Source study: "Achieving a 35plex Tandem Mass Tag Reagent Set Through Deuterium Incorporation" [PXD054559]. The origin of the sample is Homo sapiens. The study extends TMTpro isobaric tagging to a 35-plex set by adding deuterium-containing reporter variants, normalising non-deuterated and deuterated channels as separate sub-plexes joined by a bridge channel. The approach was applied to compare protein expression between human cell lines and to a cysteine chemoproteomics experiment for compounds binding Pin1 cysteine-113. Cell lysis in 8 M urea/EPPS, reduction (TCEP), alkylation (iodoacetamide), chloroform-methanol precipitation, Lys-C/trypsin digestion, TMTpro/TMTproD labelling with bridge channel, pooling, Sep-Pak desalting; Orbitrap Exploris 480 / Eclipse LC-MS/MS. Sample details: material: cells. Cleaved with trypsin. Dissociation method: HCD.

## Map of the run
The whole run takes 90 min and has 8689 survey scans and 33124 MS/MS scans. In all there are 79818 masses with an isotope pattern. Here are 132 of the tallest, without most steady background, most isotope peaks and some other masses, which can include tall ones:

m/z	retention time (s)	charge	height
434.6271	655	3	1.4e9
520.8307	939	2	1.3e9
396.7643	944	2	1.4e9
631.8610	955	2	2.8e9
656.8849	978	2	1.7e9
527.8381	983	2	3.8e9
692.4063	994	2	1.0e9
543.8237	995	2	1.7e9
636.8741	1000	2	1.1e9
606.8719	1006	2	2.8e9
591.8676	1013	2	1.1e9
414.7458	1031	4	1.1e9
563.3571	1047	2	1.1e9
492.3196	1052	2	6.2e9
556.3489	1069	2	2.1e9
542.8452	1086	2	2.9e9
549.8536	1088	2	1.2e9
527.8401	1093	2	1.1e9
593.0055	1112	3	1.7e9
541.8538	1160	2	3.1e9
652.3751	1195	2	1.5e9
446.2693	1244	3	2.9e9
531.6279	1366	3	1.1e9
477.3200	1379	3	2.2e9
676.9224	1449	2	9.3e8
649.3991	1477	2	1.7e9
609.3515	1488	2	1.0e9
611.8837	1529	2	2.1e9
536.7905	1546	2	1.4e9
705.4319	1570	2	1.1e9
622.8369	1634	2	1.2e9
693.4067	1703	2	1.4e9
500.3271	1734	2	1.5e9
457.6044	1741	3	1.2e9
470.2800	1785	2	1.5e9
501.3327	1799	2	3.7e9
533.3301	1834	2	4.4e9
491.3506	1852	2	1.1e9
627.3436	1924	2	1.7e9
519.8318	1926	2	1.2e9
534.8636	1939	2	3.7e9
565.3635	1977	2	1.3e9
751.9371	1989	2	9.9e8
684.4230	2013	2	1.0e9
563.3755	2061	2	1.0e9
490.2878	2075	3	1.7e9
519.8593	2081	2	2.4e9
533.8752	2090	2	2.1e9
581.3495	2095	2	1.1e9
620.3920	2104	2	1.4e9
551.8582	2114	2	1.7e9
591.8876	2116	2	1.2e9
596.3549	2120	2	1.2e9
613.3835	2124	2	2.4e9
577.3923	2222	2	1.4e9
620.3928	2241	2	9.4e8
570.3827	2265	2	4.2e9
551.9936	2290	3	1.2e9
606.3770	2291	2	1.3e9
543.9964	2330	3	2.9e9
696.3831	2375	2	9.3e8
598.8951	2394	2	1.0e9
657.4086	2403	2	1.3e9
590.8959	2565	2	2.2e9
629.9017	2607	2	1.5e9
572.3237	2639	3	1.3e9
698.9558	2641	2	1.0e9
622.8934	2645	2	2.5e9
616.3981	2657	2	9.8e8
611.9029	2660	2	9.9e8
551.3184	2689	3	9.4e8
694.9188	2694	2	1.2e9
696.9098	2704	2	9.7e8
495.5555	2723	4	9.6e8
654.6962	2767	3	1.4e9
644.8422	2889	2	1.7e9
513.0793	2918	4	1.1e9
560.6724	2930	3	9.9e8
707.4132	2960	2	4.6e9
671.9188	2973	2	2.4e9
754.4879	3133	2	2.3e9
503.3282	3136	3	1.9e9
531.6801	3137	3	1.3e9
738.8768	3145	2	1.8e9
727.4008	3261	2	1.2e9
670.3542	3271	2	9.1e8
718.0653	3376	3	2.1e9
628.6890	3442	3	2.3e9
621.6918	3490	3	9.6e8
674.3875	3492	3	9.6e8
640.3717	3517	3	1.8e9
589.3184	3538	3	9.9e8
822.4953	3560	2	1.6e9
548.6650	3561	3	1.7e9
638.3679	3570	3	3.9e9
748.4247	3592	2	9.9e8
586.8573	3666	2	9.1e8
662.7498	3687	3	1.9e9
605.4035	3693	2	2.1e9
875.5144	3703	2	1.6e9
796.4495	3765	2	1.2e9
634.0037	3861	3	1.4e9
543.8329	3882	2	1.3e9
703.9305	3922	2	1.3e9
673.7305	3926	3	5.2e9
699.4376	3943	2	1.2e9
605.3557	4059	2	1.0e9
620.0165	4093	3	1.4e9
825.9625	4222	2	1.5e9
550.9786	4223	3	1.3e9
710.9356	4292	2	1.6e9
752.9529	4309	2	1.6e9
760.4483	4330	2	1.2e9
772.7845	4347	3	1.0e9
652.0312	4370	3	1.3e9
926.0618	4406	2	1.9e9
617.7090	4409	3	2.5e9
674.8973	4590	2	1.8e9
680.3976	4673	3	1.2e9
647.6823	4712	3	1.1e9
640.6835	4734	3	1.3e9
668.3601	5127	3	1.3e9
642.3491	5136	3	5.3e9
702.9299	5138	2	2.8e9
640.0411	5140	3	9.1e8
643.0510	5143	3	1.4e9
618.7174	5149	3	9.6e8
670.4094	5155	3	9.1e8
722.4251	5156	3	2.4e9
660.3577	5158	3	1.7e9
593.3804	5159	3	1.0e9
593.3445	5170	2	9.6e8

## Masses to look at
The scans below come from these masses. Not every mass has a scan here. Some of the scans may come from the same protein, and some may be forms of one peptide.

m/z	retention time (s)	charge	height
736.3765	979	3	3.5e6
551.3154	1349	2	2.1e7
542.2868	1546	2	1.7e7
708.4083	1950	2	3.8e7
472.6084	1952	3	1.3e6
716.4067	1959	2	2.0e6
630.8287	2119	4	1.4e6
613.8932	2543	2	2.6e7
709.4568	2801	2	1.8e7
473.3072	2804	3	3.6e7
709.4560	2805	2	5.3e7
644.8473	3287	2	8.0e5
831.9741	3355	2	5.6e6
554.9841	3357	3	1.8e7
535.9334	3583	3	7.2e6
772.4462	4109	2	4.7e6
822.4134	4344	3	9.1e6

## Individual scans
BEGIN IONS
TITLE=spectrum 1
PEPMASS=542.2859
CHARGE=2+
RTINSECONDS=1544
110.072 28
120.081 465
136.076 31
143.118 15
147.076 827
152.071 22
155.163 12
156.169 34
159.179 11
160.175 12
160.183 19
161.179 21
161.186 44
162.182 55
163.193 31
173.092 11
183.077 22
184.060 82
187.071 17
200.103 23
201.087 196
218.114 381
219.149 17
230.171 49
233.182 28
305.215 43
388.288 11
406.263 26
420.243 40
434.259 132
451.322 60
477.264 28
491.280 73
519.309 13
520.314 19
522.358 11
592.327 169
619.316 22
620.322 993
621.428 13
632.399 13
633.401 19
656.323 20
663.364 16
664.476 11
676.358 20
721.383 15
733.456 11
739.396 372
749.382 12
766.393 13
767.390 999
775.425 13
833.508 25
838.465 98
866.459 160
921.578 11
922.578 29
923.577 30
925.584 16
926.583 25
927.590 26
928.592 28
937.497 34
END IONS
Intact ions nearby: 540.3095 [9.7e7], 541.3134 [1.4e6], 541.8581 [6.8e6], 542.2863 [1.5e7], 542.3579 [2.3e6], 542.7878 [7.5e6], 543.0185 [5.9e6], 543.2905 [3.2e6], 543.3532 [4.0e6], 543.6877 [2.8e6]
Putative peptide: (tmtpro)-EGEFVAQ
Match confidence: 0.98
Other contenders: nothing close
Protein: Proliferation-associated protein 2G4 (PA2G4, Q9UQ80)
Fragment assignments:
Imm-F	120.081
y1	147.076
internal GE	187.071
y2-18	200.103
y2-17	201.087
y2	218.114
intact tag	305.215
a1	406.263
b1	434.259
b2	491.280
a3	592.327
b3	620.322
a4	739.396
b4-18	749.382
b4	767.390
a5	838.465
b5	866.459
b6	937.497

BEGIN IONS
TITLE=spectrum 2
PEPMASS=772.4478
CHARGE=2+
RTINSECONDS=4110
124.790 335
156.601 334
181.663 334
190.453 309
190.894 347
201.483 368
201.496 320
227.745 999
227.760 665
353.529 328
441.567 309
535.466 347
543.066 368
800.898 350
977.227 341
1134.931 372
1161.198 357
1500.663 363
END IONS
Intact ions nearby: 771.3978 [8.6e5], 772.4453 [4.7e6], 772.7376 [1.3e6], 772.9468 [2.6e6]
Putative peptide: none found

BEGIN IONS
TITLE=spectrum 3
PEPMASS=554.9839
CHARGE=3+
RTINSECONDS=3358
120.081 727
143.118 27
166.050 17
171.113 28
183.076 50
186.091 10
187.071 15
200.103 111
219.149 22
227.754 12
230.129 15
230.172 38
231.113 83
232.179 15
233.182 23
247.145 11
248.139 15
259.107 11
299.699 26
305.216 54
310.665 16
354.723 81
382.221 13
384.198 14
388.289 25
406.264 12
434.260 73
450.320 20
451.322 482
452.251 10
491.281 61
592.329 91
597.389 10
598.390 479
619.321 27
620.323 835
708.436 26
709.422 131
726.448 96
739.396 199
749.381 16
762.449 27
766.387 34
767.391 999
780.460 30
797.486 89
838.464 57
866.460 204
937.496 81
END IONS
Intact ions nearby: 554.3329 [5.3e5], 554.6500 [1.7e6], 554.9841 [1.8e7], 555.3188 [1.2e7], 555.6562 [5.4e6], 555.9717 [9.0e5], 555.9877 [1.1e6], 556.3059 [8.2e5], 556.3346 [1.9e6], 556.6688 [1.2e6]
Against scan 1, the neutral mass is about 579.37 Da heavier. Shared peaks include that scan's b1, b2, b3, b4, b5 and b6. Shifted by that mass: that scan's y1 to 726.448 (y3 here), y2 to 797.486 (y4 here).
Putative peptide: (tmtpro)-EGEFVAQFK(tmtpro)
Match confidence: 0.99
Other contenders: nothing close
Protein: Proliferation-associated protein 2G4 (PA2G4, Q9UQ80)
Fragment assignments:
Imm-F	120.081
internal VA-28	143.118
internal VA	171.113
internal GE	187.071
internal AQ	200.103
internal FV-28	219.149
internal FV	247.145
y2^2	299.699
intact tag	305.216
a1	406.264
b1	434.260
y1	451.322
b2	491.281
a3	592.329
y2	598.390
b3	620.323
y3-18	708.436
y3-17	709.422
y3	726.448
a4	739.396
b4-18	749.381
b4	767.391
y4-17	780.460
y4	797.486
a5	838.464
b5	866.460
b6	937.496

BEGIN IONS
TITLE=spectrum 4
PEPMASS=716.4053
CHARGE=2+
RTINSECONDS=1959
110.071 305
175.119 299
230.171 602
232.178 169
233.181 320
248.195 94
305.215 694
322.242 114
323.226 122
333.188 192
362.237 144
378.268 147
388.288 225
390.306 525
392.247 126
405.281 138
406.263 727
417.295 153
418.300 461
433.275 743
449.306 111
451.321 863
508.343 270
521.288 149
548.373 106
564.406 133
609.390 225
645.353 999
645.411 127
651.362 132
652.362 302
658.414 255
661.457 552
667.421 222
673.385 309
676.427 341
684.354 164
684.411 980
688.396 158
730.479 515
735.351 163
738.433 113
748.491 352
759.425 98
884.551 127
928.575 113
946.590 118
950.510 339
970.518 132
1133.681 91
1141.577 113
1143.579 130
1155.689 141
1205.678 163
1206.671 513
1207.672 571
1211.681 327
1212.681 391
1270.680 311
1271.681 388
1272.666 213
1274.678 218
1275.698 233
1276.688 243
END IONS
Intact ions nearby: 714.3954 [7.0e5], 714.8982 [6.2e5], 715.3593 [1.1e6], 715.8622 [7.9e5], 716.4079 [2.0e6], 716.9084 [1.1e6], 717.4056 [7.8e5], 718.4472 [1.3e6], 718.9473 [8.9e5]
Putative peptide: (tmtpro)-IM(ox)EETGK(tmtpro)
Match confidence: 0.90
Other contenders: nothing close
Protein: Proliferation-associated protein 2G4 (PA2G4, Q9UQ80)
Fragment assignments:
intact tag	305.215
a1	390.306
b1	418.300
y1	451.321
y2	508.343
y3	609.390
y4	738.433
b4-64	759.425
y6-64	950.510

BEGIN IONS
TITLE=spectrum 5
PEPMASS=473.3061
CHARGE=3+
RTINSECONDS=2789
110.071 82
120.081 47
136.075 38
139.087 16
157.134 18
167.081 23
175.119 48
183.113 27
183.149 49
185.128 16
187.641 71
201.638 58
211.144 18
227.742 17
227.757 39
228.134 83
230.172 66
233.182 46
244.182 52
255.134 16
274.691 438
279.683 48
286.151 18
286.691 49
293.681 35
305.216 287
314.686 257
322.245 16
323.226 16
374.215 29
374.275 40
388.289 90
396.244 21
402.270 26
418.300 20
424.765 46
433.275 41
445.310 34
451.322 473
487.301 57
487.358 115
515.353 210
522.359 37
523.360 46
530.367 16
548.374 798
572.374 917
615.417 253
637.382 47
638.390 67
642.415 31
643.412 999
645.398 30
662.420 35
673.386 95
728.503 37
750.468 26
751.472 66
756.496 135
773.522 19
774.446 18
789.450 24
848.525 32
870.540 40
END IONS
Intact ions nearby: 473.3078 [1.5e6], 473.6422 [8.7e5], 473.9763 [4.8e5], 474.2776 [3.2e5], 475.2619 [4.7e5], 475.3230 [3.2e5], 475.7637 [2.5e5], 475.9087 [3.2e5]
Putative peptide: (tmtpro)-PIGALNPK(tmtpro)
Match confidence: 0.99
Other contenders: nothing close
Protein: Lipopolysaccharide-responsive and beige-like anchor protein (LRBA, P50851) (or a close relative)
Fragment assignments:
internal AL-28	157.134
internal AL	185.128
internal LN	228.134
y2^2	274.691
intact tag	305.216
a1	374.275
b1	402.270
y1	451.322
a2	487.358
b2	515.353
y2-18	530.367
y2	548.374
b3	572.374
a4	615.417
b4	643.412
y3-17	645.398
y3	662.420
a5	728.503
b5	756.496
b6	870.540

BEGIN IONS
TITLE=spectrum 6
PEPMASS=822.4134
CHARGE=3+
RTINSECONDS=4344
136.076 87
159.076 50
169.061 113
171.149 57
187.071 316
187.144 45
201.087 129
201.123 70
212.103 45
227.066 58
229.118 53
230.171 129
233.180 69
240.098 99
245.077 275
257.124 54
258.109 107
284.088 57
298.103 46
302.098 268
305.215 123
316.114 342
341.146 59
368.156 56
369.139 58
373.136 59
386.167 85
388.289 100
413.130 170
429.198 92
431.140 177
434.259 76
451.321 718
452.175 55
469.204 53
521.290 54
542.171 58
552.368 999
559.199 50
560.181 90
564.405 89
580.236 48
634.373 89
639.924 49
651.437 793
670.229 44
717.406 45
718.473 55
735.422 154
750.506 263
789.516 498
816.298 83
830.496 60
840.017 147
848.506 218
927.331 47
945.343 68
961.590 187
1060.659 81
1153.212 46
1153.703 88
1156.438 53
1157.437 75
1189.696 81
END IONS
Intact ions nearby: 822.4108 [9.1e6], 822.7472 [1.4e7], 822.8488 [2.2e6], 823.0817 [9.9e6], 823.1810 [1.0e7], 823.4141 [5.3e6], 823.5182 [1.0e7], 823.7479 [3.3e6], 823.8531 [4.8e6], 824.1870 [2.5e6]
Putative peptide: (ac)-SGEDEQQEQTIAEDLVVTK(tmtpro)
Match confidence: 0.99
Other contenders: nothing close
Protein: Proliferation-associated protein 2G4 (PA2G4, Q9UQ80)
Fragment assignments:
a2	159.076
b2-18	169.061
b2	187.071
internal AE	201.087
internal VT	201.123
internal ED-18	227.066
internal DL	229.118
internal EQ-18	240.098
internal ED	245.077
internal QQ	257.124
internal EQ	258.109
internal GED-18	284.088
b3-18	298.103
internal GED	302.098
intact tag	305.215
b3	316.114
internal EQQ-18	368.156
internal DEQ	373.136
internal EQQ	386.167
b4-18	413.130
internal IAED	429.198
b4	431.140
y1	451.321
b5-18	542.171
y2	552.368
b5	560.181
y3	651.437
b6-18	670.229
y4	750.506
b7	816.298
b8-18	927.331
b8	945.343
y6-17	961.590
b10-18	1156.438
b10-18 iso1	1157.437

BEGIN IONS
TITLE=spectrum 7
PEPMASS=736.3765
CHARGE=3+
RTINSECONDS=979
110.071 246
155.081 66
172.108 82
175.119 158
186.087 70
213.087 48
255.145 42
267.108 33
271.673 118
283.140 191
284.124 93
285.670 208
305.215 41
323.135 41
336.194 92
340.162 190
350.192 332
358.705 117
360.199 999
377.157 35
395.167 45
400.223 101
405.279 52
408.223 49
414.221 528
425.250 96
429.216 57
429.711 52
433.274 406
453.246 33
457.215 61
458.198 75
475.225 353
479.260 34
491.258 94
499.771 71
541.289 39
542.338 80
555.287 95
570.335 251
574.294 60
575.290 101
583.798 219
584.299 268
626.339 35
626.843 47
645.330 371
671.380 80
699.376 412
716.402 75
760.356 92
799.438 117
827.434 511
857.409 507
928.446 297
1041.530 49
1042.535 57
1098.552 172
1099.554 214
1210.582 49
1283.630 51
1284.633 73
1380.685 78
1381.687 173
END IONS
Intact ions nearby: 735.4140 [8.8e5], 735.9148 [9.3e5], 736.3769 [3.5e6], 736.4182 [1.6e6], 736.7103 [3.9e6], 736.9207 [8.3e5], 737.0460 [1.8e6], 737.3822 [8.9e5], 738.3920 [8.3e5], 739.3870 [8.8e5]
Putative peptide: (tmtpro)-QHEQPGQGIAPDAVN(deam)GQR
Match confidence: 0.99
Other contenders: nothing close
Protein: Lipopolysaccharide-responsive and beige-like anchor protein (LRBA, P50851)
Fragment assignments:
Imm-H	110.071
internal PG	155.081
y1	175.119
internal GQ	186.087
internal PD	213.087
internal HE	267.108
internal QPG	283.140
internal APD	284.124
b2^2	285.670
intact tag	305.215
internal PGQG	340.162
b3^2	350.192
y3	360.199
internal HEQ-18	377.157
internal HEQ	395.167
a1	405.279
b4^2	414.221
b1	433.274
internal PGQGI	453.246
y4-18	457.215
y4-17	458.198
y4	475.225
b6^2	491.258
a2	542.338
b7^2	555.287
b2	570.335
y5	574.294
b8-17^2	575.290
b8^2	583.798
b8^2 iso1	584.299
y6	645.330
a3	671.380
b3	699.376
y7	760.356
a4	799.438
b4	827.434
y8	857.409
y9	928.446
y10	1041.530
y10 iso1	1042.535
y11	1098.552
y11 iso1	1099.554
y13	1283.630
y13 iso1	1284.633
y14	1380.685

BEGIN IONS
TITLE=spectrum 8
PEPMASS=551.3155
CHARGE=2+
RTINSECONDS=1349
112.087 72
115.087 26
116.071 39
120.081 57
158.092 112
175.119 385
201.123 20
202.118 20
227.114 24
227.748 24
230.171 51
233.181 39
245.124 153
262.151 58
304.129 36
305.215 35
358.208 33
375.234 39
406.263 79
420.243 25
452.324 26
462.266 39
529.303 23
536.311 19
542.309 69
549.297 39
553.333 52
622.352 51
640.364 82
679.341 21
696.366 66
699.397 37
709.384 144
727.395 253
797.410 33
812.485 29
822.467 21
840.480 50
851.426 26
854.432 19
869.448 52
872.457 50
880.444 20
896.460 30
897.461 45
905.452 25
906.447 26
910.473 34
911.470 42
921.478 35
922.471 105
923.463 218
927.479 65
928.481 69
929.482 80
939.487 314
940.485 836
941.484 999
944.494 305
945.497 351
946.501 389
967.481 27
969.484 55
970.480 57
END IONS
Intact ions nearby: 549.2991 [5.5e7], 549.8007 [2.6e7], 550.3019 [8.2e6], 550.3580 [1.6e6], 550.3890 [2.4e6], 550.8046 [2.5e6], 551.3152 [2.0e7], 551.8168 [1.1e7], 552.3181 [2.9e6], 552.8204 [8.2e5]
Putative peptide: (tmtpro)-TFSSISR
Match confidence: 0.99
Other contenders: nothing close
Protein: Lipopolysaccharide-responsive and beige-like anchor protein (LRBA, P50851)
Fragment assignments:
Imm-R-17	112.087
Imm-F	120.081
y1-17	158.092
y1	175.119
y2-17	245.124
y2	262.151
intact tag	305.215
y3-17	358.208
y3	375.234
b1	406.263
y4	462.266
precursor-18^2	542.309
y5	549.297
b2	553.333
b3-18	622.352
b3	640.364
y6-17	679.341
y6	696.366
a4	699.397
b4-18	709.384
b4	727.395
a5	812.485
b5-18	822.467
b5	840.480

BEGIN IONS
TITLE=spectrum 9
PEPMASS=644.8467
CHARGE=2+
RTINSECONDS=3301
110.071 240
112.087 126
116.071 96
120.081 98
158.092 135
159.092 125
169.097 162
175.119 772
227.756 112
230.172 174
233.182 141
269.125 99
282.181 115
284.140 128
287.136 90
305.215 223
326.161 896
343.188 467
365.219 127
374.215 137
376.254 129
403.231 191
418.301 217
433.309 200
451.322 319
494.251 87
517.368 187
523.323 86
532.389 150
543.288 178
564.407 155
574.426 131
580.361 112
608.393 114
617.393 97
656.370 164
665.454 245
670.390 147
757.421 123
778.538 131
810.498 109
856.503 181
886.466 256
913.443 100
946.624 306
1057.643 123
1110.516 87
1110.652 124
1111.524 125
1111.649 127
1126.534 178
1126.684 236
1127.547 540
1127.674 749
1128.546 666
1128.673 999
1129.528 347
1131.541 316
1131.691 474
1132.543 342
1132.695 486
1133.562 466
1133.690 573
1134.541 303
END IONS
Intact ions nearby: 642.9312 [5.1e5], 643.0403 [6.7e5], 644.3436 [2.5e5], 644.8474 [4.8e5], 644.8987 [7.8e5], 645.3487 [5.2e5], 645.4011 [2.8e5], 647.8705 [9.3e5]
Putative peptide: (tmtpro)-AFFSEVER
Match confidence: 0.90
Other contenders: nothing close
Protein: Proliferation-associated protein 2G4 (PA2G4, Q9UQ80)
Fragment assignments:
Imm-R-17	112.087
Imm-F	120.081
y1-17	158.092
y1	175.119
y2-17	287.136
intact tag	305.215
b1	376.254
y3	403.231
b2	523.323
b3	670.390
b4	757.421
b5	886.466
y7	913.443

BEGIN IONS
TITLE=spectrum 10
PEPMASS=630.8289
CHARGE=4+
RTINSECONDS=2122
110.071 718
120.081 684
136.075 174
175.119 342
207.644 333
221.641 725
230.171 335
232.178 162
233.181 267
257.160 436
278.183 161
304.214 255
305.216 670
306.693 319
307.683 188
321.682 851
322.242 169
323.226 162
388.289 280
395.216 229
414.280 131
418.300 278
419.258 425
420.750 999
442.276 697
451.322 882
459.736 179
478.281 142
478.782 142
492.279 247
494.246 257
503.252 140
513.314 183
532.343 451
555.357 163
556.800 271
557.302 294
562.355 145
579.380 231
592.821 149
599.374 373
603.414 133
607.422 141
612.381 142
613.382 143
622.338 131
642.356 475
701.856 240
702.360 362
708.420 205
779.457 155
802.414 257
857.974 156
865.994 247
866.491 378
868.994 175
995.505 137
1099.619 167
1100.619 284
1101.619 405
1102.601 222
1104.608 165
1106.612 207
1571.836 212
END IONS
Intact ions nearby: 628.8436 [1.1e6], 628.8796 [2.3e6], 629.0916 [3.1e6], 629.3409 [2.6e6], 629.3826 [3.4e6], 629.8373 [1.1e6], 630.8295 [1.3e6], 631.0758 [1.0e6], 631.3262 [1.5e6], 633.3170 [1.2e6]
Putative peptide: (tmtpro)-HAEFESLC(cam)AQYSADK(tmtpro)R
Match confidence: 0.99
Other contenders: nothing close
Protein: Lipopolysaccharide-responsive and beige-like anchor protein (LRBA, P50851)
Fragment assignments:
Imm-H	110.071
Imm-F	120.081
Imm-Y	136.075
y1	175.119
b1^2	221.641
b2^2	257.160
y2^2	304.214
intact tag	305.216
b3^2	321.682
b4^2	395.216
a1	414.280
b1	442.276
b5^2	459.736
b6-18^2	494.246
b6^2	503.252
b2	513.314
y2	607.422
b3	642.356
y9^2	701.856
y9^2 iso1	702.360

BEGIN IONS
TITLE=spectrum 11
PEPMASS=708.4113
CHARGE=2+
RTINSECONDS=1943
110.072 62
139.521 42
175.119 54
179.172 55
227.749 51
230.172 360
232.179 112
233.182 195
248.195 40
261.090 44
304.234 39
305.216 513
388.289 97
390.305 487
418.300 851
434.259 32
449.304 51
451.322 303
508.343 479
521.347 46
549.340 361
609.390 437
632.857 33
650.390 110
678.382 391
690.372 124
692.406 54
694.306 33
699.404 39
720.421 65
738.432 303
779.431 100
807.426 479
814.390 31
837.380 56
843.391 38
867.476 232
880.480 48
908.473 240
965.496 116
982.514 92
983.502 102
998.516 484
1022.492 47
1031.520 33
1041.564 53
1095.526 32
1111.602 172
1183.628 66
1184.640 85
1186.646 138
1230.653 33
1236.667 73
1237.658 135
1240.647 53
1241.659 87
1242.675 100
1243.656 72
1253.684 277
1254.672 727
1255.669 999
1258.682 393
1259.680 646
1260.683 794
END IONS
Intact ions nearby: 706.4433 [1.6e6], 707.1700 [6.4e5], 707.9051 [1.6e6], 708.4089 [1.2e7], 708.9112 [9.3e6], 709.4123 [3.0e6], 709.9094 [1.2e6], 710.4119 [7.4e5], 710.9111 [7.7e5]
Relative to scan 4, the neutral mass is about 15.99 Da lighter. Recurring here: that scan's b1, y1, y2, y3 and y4.
Putative peptide: (tmtpro)-IMEETGK(tmtpro)
Match confidence: 0.99
Other contenders: nothing close
Protein: Proliferation-associated protein 2G4 (PA2G4, Q9UQ80)
Fragment assignments:
internal ME	261.090
intact tag	305.216
a1	390.305
b1	418.300
y1	451.322
y2	508.343
a2	521.347
b2	549.340
y3	609.390
a3	650.390
b3	678.382
precursor-18^2	699.404
y4-18	720.421
y4	738.432
a4	779.431
b4	807.426
y5	867.476
a5	880.480
b5	908.473
b6	965.496
y6	998.516

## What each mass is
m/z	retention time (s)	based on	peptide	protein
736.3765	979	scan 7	(tmtpro)-QHEQPGQGIAPDAVN(deam)GQR	LRBA
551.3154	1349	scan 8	(tmtpro)-TFSSISR	LRBA
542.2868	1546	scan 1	(tmtpro)-EGEFVAQ	PA2G4
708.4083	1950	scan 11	(tmtpro)-IMEETGK(tmtpro)	PA2G4
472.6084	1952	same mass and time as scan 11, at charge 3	(tmtpro)-IMEETGK(tmtpro)	PA2G4
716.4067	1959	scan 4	(tmtpro)-IM(ox)EETGK(tmtpro)	PA2G4
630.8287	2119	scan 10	(tmtpro)-HAEFESLC(cam)AQYSADK(tmtpro)R	LRBA
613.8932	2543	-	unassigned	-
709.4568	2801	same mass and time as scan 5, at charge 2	(tmtpro)-PIGALNPK(tmtpro)	LRBA (or a close relative)
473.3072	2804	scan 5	(tmtpro)-PIGALNPK(tmtpro)	LRBA (or a close relative)
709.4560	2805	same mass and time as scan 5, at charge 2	(tmtpro)-PIGALNPK(tmtpro)	LRBA (or a close relative)
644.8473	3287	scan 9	(tmtpro)-AFFSEVER	PA2G4
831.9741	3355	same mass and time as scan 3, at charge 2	(tmtpro)-EGEFVAQFK(tmtpro)	PA2G4
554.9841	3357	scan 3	(tmtpro)-EGEFVAQFK(tmtpro)	PA2G4
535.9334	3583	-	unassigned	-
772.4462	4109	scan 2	unassigned	-
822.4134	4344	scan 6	(ac)-SGEDEQQEQTIAEDLVVTK(tmtpro)	PA2G4

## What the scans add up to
- Scans 1, 3, 4, 6, 9 and 11: 5 peptides of Proliferation-associated protein 2G4 (PA2G4, Q9UQ80). These scans cover residues 2-20, 56-62, 264-271 and 312-320 of its 394 residues.
- Scans 5, 7, 8 and 10: 4 peptides of Lipopolysaccharide-responsive and beige-like anchor protein (LRBA, P50851). These scans cover residues 1279-1296, 1914-1929, 2272-2279 and 2339-2345 of its 2863 residues. 1 of the peptides could also come from a close relative.